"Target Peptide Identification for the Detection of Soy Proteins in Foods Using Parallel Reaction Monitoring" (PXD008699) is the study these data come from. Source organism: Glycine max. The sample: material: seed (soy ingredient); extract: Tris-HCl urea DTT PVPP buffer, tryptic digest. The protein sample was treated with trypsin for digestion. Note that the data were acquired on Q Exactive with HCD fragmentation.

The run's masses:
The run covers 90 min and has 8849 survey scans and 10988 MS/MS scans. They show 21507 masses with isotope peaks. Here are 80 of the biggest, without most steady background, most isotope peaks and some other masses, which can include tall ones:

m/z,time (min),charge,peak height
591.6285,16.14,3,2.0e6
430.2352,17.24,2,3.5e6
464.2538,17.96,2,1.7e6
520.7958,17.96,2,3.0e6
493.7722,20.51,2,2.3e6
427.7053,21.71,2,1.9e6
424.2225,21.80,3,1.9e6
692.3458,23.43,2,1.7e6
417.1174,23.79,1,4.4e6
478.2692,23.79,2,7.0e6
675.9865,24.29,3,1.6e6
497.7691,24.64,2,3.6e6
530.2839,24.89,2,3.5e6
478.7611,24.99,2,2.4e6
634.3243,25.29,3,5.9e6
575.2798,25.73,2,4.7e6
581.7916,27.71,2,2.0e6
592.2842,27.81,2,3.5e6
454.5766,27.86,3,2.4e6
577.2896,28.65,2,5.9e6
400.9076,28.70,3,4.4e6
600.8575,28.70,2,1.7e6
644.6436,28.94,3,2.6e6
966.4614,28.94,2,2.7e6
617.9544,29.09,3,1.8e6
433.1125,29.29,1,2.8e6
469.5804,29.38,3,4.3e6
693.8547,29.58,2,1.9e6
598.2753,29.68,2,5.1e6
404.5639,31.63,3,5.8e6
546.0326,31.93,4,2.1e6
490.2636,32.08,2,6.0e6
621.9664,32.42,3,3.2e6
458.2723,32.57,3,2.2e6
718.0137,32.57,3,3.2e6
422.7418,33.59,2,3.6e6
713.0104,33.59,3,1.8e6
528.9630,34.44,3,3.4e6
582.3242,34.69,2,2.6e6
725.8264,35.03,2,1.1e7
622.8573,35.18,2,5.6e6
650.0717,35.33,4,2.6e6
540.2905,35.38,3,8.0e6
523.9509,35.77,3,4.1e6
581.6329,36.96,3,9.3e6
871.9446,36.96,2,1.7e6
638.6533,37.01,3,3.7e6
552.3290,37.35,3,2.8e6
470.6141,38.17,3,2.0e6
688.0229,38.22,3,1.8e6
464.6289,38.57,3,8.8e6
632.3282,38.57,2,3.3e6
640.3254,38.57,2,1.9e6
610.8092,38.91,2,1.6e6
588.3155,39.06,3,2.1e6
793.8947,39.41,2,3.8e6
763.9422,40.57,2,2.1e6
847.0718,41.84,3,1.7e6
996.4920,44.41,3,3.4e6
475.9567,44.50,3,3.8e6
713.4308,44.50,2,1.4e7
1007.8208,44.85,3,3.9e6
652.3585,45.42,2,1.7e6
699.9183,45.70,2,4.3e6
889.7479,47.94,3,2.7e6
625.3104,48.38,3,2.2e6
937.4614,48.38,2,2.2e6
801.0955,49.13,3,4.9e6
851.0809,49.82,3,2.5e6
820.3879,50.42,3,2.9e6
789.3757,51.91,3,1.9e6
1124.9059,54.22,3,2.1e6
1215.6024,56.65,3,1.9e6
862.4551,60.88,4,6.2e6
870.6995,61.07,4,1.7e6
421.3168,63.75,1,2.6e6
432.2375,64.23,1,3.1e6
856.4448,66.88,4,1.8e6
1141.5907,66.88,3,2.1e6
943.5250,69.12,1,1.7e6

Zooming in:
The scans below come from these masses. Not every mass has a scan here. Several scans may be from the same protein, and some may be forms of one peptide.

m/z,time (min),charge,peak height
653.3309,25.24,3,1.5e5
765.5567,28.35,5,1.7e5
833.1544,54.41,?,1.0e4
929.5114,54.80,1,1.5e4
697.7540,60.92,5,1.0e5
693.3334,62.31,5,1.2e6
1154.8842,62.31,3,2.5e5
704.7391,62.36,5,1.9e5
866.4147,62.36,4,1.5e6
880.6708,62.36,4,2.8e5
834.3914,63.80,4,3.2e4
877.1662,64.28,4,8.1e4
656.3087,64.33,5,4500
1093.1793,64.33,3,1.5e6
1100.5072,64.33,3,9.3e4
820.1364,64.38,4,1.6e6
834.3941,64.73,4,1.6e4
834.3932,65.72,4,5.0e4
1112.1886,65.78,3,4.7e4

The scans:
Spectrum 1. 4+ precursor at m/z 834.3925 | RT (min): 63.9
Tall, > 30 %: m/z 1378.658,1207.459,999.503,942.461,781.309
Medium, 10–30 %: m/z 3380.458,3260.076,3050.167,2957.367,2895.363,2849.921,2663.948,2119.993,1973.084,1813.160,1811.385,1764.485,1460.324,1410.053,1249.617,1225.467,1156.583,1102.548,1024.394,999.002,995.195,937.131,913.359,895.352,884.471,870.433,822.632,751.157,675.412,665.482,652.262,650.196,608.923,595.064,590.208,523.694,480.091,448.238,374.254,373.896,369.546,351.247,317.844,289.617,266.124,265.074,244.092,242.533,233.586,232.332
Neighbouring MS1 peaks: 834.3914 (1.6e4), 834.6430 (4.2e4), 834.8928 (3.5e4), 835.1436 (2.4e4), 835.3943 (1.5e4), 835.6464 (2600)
Peptide call: HQQEEENEGGSILSGFTLEFLEH(+57.02)AFSVDK, speculative; HQQEEENEGGSILSGFTLEFLE(+57.02)HAFSVDK, speculative
Marked peaks (first sequence):
y4	448.24
y9	1102.55
y10	1249.62
y11	1378.66
y14++	870.43
y16++	942.46
y17++	999.00
b2	266.12
b5	652.26
b6	781.31
b7	895.35
b8	1024.39
b11	1225.47
b11-H2O	1207.46
internal EGG	244.09

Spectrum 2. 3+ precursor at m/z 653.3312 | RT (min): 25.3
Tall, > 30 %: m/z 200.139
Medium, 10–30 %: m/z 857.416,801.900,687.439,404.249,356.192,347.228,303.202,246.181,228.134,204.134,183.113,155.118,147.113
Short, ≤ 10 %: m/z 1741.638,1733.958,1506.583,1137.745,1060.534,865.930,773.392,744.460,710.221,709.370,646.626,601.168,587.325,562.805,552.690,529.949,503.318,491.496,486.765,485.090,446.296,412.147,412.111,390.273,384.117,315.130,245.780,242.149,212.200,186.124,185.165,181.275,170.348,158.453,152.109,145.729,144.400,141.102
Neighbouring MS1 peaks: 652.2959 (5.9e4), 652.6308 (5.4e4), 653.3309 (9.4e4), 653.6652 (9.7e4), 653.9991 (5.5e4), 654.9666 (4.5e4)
Peptide call: NLQGENEGEDKGAIVTVK(+57.02), fair; NLQGENEGEDK(+57.02)GAIVTVK, speculative
Marked peaks (first sequence):
y1	204.13
y2	303.20
y3	404.25
y4	503.32
y6	687.44
y7	744.46
y11++	587.33
y14++	773.39
y15++	801.90
y16++	865.93
b2	228.13
b3	356.19
y1-H2O	186.12
y16-NH3++	857.42
a2	200.14
internal LQ	242.15
internal QGE	315.13

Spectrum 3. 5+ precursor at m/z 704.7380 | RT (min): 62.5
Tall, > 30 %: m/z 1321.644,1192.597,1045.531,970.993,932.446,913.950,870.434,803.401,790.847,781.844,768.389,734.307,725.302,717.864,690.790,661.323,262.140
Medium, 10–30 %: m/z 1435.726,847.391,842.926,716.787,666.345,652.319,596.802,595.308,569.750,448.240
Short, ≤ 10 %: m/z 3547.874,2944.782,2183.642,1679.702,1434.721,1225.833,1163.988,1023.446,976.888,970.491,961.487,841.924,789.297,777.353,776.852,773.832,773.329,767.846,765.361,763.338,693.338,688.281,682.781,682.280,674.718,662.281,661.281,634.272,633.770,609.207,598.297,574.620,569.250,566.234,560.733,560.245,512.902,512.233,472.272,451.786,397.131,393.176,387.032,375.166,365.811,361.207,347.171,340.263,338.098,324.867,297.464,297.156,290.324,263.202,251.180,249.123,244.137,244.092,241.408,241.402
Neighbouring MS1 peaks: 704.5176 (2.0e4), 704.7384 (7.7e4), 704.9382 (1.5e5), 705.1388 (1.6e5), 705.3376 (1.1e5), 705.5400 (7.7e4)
Peptide call: GKH(+57.02)QQEEENEGGSILSGFTLEFLEHAFSVDK, speculative; GK(+57.02)HQQEEENEGGSILSGFTLEFLEHAFSVDK, speculative; (+57.02)-GKHQQEEENEGGSILSGFTLEFLEHAFSVDK, speculative; GKHQQE(+57.02)EENEGGSILSGFTLEFLEHAFSVDK, speculative
Marked peaks (first sequence):
y2	262.14
y3	361.21
y4	448.24
y5	595.31
y6	666.35
y7	803.40
y8	932.45
y9	1045.53
y10	1192.60
y10++	596.80
y11	1321.64
y11++	661.32
y12	1434.72
y12++	717.86
y13++	768.39
y14++	841.92
y15++	870.43
y16++	913.95
y17++	970.49
y30^5	693.34
b6	765.36
b8	1023.45
b9++	569.25
b10++	633.77
b11++	662.28
b12++	690.79
b13++	734.31
b14++	790.85
b15++	847.39
y11-H2O++	652.32
y17-H2O++	961.49
b9-H2O++	560.25
b9-NH3++	560.73
b12-NH3++	682.28
b13-H2O++	725.30
b14-H2O++	781.84
internal EN	244.09
internal FT	249.12
internal SGFT	393.18
b9++ 13C	569.75
b10++ 13C	634.27
b12-NH3++ 13C	682.78
y12 13C	1435.73

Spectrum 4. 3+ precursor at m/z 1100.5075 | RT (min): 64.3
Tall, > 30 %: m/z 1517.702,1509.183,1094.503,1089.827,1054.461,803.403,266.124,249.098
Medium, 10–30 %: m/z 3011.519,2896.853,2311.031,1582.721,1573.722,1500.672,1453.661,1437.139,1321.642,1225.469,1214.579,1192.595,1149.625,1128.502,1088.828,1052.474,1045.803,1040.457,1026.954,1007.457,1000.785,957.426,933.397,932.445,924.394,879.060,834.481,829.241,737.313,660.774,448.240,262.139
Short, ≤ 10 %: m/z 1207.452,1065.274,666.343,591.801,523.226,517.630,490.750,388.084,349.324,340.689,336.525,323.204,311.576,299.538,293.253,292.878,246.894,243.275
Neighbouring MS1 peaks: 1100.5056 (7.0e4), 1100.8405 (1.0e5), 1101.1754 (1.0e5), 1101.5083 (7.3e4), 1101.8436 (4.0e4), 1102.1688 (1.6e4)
Peptide call: HQQEEENEGGSILSGFTLEFLEHAFSVDK, carrying a sodium ion in place of a proton (+21.982 Da) at an undetermined site, tentative
Marked peaks:
y2	262.14
y4	448.24
y6	666.34
y7	803.40
y8	932.45
y10	1192.60
y11	1321.64
y26++	1453.66
y27++	1517.70
b2	266.12
b4	523.23
b13++	737.31
b17++	933.40
b19++	1054.46
y27-NH3++	1509.18
b2-NH3	249.10
b17-H2O++	924.39
p-H2O+++	1094.50

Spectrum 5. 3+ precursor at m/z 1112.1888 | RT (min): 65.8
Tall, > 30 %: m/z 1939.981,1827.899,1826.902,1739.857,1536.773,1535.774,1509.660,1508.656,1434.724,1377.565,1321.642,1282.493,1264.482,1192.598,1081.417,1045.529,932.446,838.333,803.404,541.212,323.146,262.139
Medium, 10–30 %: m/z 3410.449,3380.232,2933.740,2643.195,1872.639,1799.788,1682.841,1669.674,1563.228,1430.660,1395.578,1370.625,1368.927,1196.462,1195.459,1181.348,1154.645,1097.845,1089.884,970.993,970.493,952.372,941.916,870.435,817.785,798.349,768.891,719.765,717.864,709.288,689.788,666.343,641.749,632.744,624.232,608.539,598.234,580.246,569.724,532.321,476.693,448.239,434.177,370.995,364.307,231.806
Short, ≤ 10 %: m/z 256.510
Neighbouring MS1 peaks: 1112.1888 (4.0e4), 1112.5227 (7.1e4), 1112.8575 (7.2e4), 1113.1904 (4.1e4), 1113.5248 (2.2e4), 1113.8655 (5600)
Peptide call: H(+57.02)QQEEENEGGSILSGFTLEFLEHAFSVDK, fair
Marked peaks:
y2	262.14
y4	448.24
y6	666.34
y7	803.40
y8	932.45
y9	1045.53
y10	1192.60
y11	1321.64
y12	1434.72
y12++	717.86
y13	1535.77
y14	1682.84
y15	1739.86
y15++	870.44
y16	1826.90
y17	1939.98
y17++	970.49
b2	323.15
b4	580.25
b5	709.29
b6	838.33
b7	952.37
b7++	476.69
b8	1081.42
b8++	541.21
b9++	569.72
b10	1195.46
b10++	598.23
b11	1282.49
b11++	641.75
b12	1395.58
b13	1508.66
b14++	798.35
b16	1799.79
b24++	1370.63
b3-NH3	434.18
b11-H2O	1264.48
b11-H2O++	632.74
b12-H2O	1377.57
b17-H2O++	941.92
y17++ 13C	970.99
b10 13C	1196.46
b13 13C	1509.66
y13 13C	1536.77
y16 13C	1827.90

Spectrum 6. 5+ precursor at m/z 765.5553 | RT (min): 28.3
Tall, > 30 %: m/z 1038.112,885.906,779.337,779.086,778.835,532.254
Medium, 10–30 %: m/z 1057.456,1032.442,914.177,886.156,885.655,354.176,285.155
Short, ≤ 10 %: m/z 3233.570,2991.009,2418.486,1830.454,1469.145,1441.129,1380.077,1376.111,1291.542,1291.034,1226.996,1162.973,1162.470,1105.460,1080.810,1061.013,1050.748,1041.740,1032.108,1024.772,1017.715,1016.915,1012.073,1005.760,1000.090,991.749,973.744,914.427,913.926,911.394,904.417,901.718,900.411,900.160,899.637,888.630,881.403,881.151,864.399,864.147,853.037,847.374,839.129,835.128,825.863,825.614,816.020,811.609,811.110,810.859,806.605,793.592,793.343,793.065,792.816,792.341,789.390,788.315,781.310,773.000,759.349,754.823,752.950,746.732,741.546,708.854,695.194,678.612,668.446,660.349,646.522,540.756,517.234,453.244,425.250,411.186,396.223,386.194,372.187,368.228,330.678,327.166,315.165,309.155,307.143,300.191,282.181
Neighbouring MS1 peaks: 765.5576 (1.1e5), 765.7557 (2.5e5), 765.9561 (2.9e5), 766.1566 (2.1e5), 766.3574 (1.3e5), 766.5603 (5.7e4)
Peptide call: unidentified

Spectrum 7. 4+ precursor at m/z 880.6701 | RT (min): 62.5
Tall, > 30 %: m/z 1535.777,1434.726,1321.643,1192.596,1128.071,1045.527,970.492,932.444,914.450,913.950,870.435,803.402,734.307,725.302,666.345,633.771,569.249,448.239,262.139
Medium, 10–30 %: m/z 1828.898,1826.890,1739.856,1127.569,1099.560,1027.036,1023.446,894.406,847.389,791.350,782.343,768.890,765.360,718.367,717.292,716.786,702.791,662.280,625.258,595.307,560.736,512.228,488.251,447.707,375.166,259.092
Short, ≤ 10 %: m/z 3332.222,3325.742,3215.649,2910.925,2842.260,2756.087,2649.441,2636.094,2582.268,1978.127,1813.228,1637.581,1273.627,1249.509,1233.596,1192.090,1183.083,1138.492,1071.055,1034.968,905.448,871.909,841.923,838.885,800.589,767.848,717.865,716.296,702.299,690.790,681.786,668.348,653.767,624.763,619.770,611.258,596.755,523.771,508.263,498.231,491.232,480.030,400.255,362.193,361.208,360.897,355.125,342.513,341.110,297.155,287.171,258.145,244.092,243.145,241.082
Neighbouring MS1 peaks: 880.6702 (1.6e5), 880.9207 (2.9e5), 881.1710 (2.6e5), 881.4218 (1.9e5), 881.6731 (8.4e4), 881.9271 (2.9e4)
Peptide call: GK(+57.02)HQQEEENEGGSILSGFTLEFLEHAFSVDK, tentative; GKH(+57.02)QQEEENEGGSILSGFTLEFLEHAFSVDK, speculative; (+57.02)-GKHQQEEENEGGSILSGFTLEFLEHAFSVDK, speculative
Marked peaks (first sequence):
y2	262.14
y3	361.21
y4	448.24
y5	595.31
y6	666.35
y7	803.40
y8	932.44
y9	1045.53
y10	1192.60
y11	1321.64
y12	1434.73
y12++	717.87
y13	1535.78
y14++	841.92
y15	1739.86
y15++	870.44
y16	1826.89
y16++	913.95
y17++	970.49
y18++	1027.04
y21++	1127.57
y22++	1192.09
b2	243.15
b4	508.26
b6	765.36
b7	894.41
b7++	447.71
b8	1023.45
b8++	512.23
b9++	569.25
b10++	633.77
b11++	662.28
b12++	690.79
b13++	734.31
b15++	847.39
y22-H2O++	1183.08
b3-H2O	362.19
b4-NH3	491.23
b9-NH3++	560.74
b10-NH3	1249.51
b10-H2O++	624.76
b10-NH3++	625.26
b11-NH3++	653.77
b12-H2O++	681.79
b13-H2O++	725.30
b14-NH3++	782.34
b15-NH3++	838.89
b19-NH3++	1034.97
internal EE-H2O	241.08
internal EN	244.09
internal GSI	258.15
internal EE	259.09
y12++ 13C	718.37
y16++ 13C	914.45

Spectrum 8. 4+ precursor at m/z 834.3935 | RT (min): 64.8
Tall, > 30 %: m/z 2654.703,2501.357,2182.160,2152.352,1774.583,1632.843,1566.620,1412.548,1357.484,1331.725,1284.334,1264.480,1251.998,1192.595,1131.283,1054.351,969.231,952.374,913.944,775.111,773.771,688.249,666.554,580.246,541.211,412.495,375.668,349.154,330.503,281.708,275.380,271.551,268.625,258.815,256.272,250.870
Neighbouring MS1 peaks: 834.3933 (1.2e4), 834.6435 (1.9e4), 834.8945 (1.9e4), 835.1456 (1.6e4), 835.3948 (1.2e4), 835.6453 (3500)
Peptide call: (+57.02)-HQQEEENEGGSILSGFTLEFLEHAFSVDK, speculative; H(+57.02)QQEEENEGGSILSGFTLEFLEHAFSVDK, speculative; HQQE(+57.02)EENEGGSILSGFTLEFLEHAFSVDK, speculative
Marked peaks (first sequence):
y10	1192.60
y16++	913.94
b4	580.25
b7	952.37
b8++	541.21
b11-H2O	1264.48

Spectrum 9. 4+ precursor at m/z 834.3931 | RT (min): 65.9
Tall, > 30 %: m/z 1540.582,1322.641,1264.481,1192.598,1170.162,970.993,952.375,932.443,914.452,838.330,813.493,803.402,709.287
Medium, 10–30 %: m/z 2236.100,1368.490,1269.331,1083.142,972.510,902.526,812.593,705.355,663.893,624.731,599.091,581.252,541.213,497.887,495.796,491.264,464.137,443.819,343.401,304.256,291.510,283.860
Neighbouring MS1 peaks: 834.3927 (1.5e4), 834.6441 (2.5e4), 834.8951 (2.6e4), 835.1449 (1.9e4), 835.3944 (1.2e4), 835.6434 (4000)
Peptide call: (+57.02)-HQQEEENEGGSILSGFTLEFLEHAFSVDK, speculative
Marked peaks:
y7	803.40
y8	932.44
y10	1192.60
b5	709.29
b6	838.33
b7	952.38
b8++	541.21
b11-H2O	1264.48

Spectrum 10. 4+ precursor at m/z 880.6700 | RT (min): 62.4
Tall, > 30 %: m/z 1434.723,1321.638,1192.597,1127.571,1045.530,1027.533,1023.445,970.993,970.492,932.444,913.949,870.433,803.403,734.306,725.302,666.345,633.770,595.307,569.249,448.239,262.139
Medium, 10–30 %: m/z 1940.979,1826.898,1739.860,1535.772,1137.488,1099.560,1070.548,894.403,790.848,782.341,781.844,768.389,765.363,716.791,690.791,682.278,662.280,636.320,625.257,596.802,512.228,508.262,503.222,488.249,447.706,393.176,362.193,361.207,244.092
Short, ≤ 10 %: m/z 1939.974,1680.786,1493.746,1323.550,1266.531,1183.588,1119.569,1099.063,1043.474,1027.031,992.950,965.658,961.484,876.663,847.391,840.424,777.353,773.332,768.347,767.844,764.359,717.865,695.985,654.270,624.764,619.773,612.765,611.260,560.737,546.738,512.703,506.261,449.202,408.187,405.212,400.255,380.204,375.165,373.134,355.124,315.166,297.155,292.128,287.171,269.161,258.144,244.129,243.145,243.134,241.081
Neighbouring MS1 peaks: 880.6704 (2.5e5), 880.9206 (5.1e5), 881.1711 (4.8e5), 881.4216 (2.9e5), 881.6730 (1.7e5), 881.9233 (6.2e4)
Peptide call: GK(+57.02)HQQEEENEGGSILSGFTLEFLEHAFSVDK, tentative; GKH(+57.02)QQEEENEGGSILSGFTLEFLEHAFSVDK, speculative; (+57.02)-GKHQQEEENEGGSILSGFTLEFLEHAFSVDK, speculative
Marked peaks (first sequence):
y2	262.14
y3	361.21
y4	448.24
y5	595.31
y6	666.35
y7	803.40
y8	932.44
y9	1045.53
y10	1192.60
y10++	596.80
y11	1321.64
y12	1434.72
y12++	717.87
y13	1535.77
y13++	768.39
y15	1739.86
y15++	870.43
y16	1826.90
y16++	913.95
y17	1939.97
y17++	970.49
y18++	1027.03
y19++	1070.55
y20++	1099.06
y21++	1127.57
b2	243.15
b3	380.20
b4	508.26
b5	636.32
b6	765.36
b7	894.40
b7++	447.71
b8	1023.45
b8++	512.23
b9	1137.49
b9++	569.25
b10	1266.53
b10++	633.77
b11	1323.55
b11++	662.28
b12++	690.79
b13++	734.31
b14++	790.85
b15++	847.39
b18++	992.95
b19++	1043.47
b19+++	695.99
y2-H2O	244.13
y17-H2O++	961.48
y22-NH3++	1183.59
b3-H2O	362.19
b8-H2O++	503.22
b9-NH3++	560.74
b10-H2O++	624.76
b10-NH3++	625.26
b12-NH3++	682.28
b13-H2O++	725.30
b14-H2O++	781.84
b14-NH3++	782.34
internal LE	243.13
internal EN	244.09
internal GSI	258.14
internal SGF	292.13
internal GGSI	315.17
internal EEN-H2O	355.12
internal EEN	373.13
internal SGFT	393.18
internal LSGF	405.21
internal FSVD	449.20
y17++ 13C	970.99

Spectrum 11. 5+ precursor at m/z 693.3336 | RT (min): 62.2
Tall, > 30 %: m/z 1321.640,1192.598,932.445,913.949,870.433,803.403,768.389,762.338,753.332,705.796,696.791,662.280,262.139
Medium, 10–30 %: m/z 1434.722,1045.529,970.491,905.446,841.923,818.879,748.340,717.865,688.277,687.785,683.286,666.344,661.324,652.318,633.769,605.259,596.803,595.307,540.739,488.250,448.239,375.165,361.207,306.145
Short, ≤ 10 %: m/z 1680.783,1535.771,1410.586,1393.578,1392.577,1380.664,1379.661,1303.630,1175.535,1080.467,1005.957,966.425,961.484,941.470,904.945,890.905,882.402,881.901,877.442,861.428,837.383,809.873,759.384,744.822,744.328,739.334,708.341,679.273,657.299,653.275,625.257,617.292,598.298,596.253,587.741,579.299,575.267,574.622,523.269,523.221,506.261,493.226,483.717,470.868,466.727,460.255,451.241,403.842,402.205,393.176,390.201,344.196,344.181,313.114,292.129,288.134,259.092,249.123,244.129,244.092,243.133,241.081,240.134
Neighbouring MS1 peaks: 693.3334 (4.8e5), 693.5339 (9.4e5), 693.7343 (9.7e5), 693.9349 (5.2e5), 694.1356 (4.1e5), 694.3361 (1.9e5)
Peptide call: GKHQQEEENEGGSILSGFTLEFLEHAFSVDK, firm
Marked peaks:
y2	262.14
y3	361.21
y4	448.24
y5	595.31
y6	666.34
y7	803.40
y7++	402.21
y8	932.45
y8++	466.73
y9	1045.53
y9++	523.27
y10	1192.60
y10++	596.80
y11	1321.64
y11++	661.32
y12	1434.72
y12++	717.87
y13	1535.77
y13++	768.39
y14++	841.92
y15++	870.43
y16++	913.95
y17++	970.49
b4	451.24
b5	579.30
b6	708.34
b7	837.38
b8	966.43
b8++	483.72
b9	1080.47
b9++	540.74
b10++	605.26
b10+++	403.84
b11++	633.77
b12++	662.28
b13	1410.59
b13++	705.80
b13+++	470.87
b14++	762.34
b15++	818.88
b16+++	575.27
b17++	890.91
y2-H2O	244.13
y3-NH3	344.18
y11-H2O	1303.63
y11-H2O++	652.32
y13-H2O++	759.38
y15-H2O++	861.43
y16-H2O++	904.95
y17-H2O++	961.48
b10-H2O++	596.25
b11-NH3++	625.26
b12-H2O++	653.28
b13-H2O	1392.58
b13-H2O++	696.79
b14-H2O++	753.33
b15-H2O++	809.87
b17-H2O++	881.90
b19-H2O++	1005.96
internal EE-H2O	241.08
internal LE	243.13
internal EN	244.09
internal FT	249.12
internal EE	259.09
internal GFT-H2O	288.13
internal SGF	292.13
internal GFT	306.15
internal LEF	390.20
internal SGFT	393.18
internal HQQE	523.22
b17-H2O++ 13C	882.40
b13-H2O 13C	1393.58

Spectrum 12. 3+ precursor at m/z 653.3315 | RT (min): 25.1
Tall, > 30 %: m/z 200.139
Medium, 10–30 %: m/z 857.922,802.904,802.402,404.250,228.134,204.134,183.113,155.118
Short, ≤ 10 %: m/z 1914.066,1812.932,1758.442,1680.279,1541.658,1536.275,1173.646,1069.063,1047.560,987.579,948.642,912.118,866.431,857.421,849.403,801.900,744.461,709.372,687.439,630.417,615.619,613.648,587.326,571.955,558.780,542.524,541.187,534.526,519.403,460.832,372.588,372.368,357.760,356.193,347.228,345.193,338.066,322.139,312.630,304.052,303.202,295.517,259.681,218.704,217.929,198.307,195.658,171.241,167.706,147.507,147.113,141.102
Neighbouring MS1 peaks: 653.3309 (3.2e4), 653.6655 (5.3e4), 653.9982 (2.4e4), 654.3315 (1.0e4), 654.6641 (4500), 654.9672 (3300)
Peptide call: NLQGENEGEDKGAIVTVK(+57.02), tentative
Marked peaks:
y1	204.13
y2	303.20
y3	404.25
y6	687.44
y7	744.46
y9	987.58
y11	1173.65
y11++	587.33
y15++	801.90
b2	228.13
b3	356.19
y16-NH3++	857.42
a2	200.14
y15++ 13C	802.40

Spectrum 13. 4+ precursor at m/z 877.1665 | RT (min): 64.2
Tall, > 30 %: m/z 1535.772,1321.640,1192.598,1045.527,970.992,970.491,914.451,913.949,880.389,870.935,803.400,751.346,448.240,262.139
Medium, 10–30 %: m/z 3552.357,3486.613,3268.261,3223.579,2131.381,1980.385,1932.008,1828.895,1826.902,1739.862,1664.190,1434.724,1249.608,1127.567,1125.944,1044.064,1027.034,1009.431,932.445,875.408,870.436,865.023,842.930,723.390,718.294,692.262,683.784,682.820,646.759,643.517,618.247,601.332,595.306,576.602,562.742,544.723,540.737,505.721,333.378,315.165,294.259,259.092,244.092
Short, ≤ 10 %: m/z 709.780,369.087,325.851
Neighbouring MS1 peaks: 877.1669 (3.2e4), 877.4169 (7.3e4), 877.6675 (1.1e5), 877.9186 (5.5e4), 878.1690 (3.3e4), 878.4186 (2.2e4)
Compared with scan 11, the neutral mass is about 43.01 Da heavier. The peaks in common include scan 11's y9, y10, y11, y12, y13, y15++, y16++ and y17++. Moved by the same mass, divided by the ion's charge: that scan's b6 to 751.35, b7 to 880.39, b8 to 1009.43, b12++ to 683.78.
Peptide call: (+43.01)-GKHQQEEENEGGSILSGFTLEFLEHAFSVDK, fair; GK(+43.01)HQQEEENEGGSILSGFTLEFLEHAFSVDK, speculative
Marked peaks (first sequence):
y2	262.14
y4	448.24
y5	595.31
y7	803.40
y8	932.45
y9	1045.53
y10	1192.60
y11	1321.64
y12	1434.72
y13	1535.77
y15	1739.86
y15++	870.44
y16	1826.90
y16++	913.95
y17++	970.49
y18++	1027.03
y21++	1127.57
b6	751.35
b7	880.39
b8	1009.43
b12++	683.78
b10-NH3++	618.25
b11-NH3++	646.76
b13-H2O++	718.29
internal EN	244.09
internal EE	259.09
internal GGSI	315.17
y16++ 13C	914.45
y17++ 13C	970.99

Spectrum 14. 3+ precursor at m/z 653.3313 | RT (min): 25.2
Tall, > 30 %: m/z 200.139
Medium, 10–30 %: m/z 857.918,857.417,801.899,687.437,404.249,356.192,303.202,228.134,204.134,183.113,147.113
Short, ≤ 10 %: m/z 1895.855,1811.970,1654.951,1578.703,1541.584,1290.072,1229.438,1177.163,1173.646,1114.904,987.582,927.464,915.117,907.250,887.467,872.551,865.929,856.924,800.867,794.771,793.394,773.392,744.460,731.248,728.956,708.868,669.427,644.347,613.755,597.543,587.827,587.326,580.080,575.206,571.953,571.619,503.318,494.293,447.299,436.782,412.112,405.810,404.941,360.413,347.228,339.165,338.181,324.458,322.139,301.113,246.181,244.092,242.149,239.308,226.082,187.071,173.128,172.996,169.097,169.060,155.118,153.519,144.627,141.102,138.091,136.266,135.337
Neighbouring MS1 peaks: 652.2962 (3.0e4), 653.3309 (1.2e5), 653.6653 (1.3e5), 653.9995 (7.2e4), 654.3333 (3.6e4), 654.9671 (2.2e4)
Peptide call: no peptide assigned

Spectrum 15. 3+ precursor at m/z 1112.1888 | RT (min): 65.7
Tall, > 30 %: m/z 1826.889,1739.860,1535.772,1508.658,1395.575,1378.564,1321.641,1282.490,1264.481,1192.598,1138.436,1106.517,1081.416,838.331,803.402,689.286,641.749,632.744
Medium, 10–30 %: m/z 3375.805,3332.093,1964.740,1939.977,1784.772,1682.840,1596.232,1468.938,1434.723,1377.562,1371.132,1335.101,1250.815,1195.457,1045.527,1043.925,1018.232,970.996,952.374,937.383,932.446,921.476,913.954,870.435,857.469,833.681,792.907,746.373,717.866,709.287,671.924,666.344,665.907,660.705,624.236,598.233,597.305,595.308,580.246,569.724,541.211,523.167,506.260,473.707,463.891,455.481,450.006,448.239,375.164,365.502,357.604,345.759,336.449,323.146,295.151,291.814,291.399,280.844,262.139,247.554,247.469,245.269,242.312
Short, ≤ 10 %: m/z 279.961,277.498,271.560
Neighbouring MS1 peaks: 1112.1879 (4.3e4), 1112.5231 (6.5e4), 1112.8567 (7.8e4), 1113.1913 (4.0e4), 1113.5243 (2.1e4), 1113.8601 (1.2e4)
Against scan 11, the neutral mass is about 128.09 Da lighter. Shared peaks include that scan's y9, y10, y11, y12, y12++, y13, y15++ and y16++. Shifted by that mass: that scan's b4 to 323.15 (b2 here), b6 to 580.25 (b4 here), b7 to 709.29 (b5 here), b8 to 838.33 (b6 here), b9 to 952.37 (b7 here).
Peptide call: H(+57.02)QQEEENEGGSILSGFTLEFLEHAFSVDK, fair
Marked peaks:
y2	262.14
y4	448.24
y5	595.31
y6	666.34
y7	803.40
y8	932.45
y9	1045.53
y10	1192.60
y11	1321.64
y12	1434.72
y12++	717.87
y13	1535.77
y14	1682.84
y15	1739.86
y15++	870.44
y16	1826.89
y16++	913.95
y17	1939.98
b2	323.15
b4	580.25
b5	709.29
b6	838.33
b7	952.37
b8	1081.42
b8++	541.21
b9	1138.44
b9++	569.72
b10	1195.46
b10++	598.23
b11	1282.49
b11++	641.75
b12	1395.58
b13	1508.66
b23++	1335.10
b11-H2O	1264.48
b11-H2O++	632.74
b12-H2O	1377.56
b12-H2O++	689.29
a2	295.15
p-NH3+++	1106.52
b12-H2O 13C	1378.56

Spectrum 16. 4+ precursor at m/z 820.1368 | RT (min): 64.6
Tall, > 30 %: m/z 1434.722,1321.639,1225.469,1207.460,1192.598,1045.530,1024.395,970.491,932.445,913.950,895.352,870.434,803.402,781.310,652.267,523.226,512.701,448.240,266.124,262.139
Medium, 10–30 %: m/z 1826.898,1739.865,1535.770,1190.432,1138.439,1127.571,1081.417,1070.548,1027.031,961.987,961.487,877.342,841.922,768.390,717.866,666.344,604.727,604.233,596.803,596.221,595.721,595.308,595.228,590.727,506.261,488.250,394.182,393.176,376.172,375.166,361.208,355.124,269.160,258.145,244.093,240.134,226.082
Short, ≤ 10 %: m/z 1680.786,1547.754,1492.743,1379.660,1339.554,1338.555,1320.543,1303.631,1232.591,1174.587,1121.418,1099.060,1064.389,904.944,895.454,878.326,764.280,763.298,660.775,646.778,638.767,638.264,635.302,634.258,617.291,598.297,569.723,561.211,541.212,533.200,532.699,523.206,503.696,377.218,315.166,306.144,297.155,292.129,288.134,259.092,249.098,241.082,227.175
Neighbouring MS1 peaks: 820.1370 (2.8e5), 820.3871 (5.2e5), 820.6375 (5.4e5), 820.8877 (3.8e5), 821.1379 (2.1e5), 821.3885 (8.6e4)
Compared with scan 11, the neutral mass is about 185.11 Da lighter. Recurring here: that scan's y12, y12++, y13, y13++, y14++, y15++, y16++ and y17++. Shifted by that mass: scan 11's b4 to 266.12 (b2 here), b5 to 394.18 (b3 here), b6 to 523.23 (b4 here), b7 to 652.27 (b5 here), b8 to 781.31 (b6 here).
Peptide call: HQQEEENEGGSILSGFTLEFLEHAFSVDK, firm
Marked peaks:
y2	262.14
y3	361.21
y4	448.24
y5	595.31
y6	666.34
y7	803.40
y8	932.45
y9	1045.53
y10	1192.60
y10++	596.80
y11	1321.64
y12	1434.72
y12++	717.87
y13	1535.77
y13++	768.39
y14++	841.92
y15	1739.87
y15++	870.43
y16	1826.90
y16++	913.95
y17++	970.49
y18++	1027.03
y19++	1070.55
y20++	1099.06
y21++	1127.57
b2	266.12
b3	394.18
b4	523.23
b5	652.27
b6	781.31
b7	895.35
b8	1024.40
b8++	512.70
b9	1081.42
b9++	541.21
b10	1138.44
b10++	569.72
b11	1225.47
b12	1338.56
y10-H2O	1174.59
y11-H2O	1303.63
y16-H2O++	904.94
y17-H2O++	961.49
y17-NH3++	961.99
b2-NH3	249.10
b3-H2O	376.17
b5-H2O	634.26
b6-H2O	763.30
b6-NH3	764.28
b7-H2O	877.34
b7-NH3	878.33
b8-H2O++	503.70
b9-NH3	1064.39
b9-NH3++	532.70
b10-NH3	1121.42
b10-NH3++	561.21
b11-H2O	1207.46
b11-H2O++	604.23
b11-NH3++	604.73
b12-H2O	1320.54
b12-H2O++	660.78
internal EN-H2O	226.08
internal IL	227.18
internal GSI-H2O	240.13
internal EE-H2O	241.08
internal EN	244.09
internal GSI	258.15
internal EE	259.09
internal GFT-H2O	288.13
internal SGF	292.13
internal GFT	306.14
internal GGSI	315.17
internal SGFT	393.18
b9-NH3++ 13C	533.20
b12 13C	1339.55

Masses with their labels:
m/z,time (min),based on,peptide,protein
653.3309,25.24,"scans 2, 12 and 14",NLQGENEGEDKGAIVTVK(+57.02) (uncertain),"GY1, if the peptide is right"
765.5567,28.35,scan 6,unassigned,-
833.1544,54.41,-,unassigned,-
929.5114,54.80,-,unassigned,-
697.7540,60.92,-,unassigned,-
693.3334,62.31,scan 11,GKHQQEEENEGGSILSGFTLEFLEHAFSVDK,GY1
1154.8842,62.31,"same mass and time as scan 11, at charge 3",GKHQQEEENEGGSILSGFTLEFLEHAFSVDK,GY1
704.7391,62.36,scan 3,GKH(+57.02)QQEEENEGGSILSGFTLEFLEHAFSVDK (only a guess),"GY1, if the peptide is right"
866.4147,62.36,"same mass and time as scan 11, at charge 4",GKHQQEEENEGGSILSGFTLEFLEHAFSVDK,GY1
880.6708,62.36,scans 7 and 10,GK(+57.02)HQQEEENEGGSILSGFTLEFLEHAFSVDK (only a guess),"GY1, if the peptide is right"
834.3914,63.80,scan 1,HQQEEENEGGSILSGFTLEFLEH(+57.02)AFSVDK (only a guess),"GY1, if the peptide is right"
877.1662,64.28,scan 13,(+43.01)-GKHQQEEENEGGSILSGFTLEFLEHAFSVDK (uncertain),"GY1, if the peptide is right"
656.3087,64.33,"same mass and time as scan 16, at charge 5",HQQEEENEGGSILSGFTLEFLEHAFSVDK,GY1
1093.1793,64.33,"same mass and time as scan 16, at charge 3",HQQEEENEGGSILSGFTLEFLEHAFSVDK,GY1
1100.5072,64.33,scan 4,HQQEEENEGGSILSGFTLEFLEHAFSVDK + a sodium ion in place of a proton (+21.982 Da) (site open) (only a guess),"GY1, if the peptide is right"
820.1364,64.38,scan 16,HQQEEENEGGSILSGFTLEFLEHAFSVDK,GY1
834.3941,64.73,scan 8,(+57.02)-HQQEEENEGGSILSGFTLEFLEHAFSVDK (only a guess),"GY1, if the peptide is right"
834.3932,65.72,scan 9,(+57.02)-HQQEEENEGGSILSGFTLEFLEHAFSVDK (only a guess),"GY1, if the peptide is right"
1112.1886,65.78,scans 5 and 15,H(+57.02)QQEEENEGGSILSGFTLEFLEHAFSVDK (uncertain),"GY1, if the peptide is right"

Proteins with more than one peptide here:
- Scans 11 and 16: 2 peptides of Glycinin G1 (GY1, P04776). These scans cover residues 207-237 of its 495 residues. Scans 1, 2, 3, 4, 5, 7, 8, 9, 10, 12, 13 and 15 may belong here too.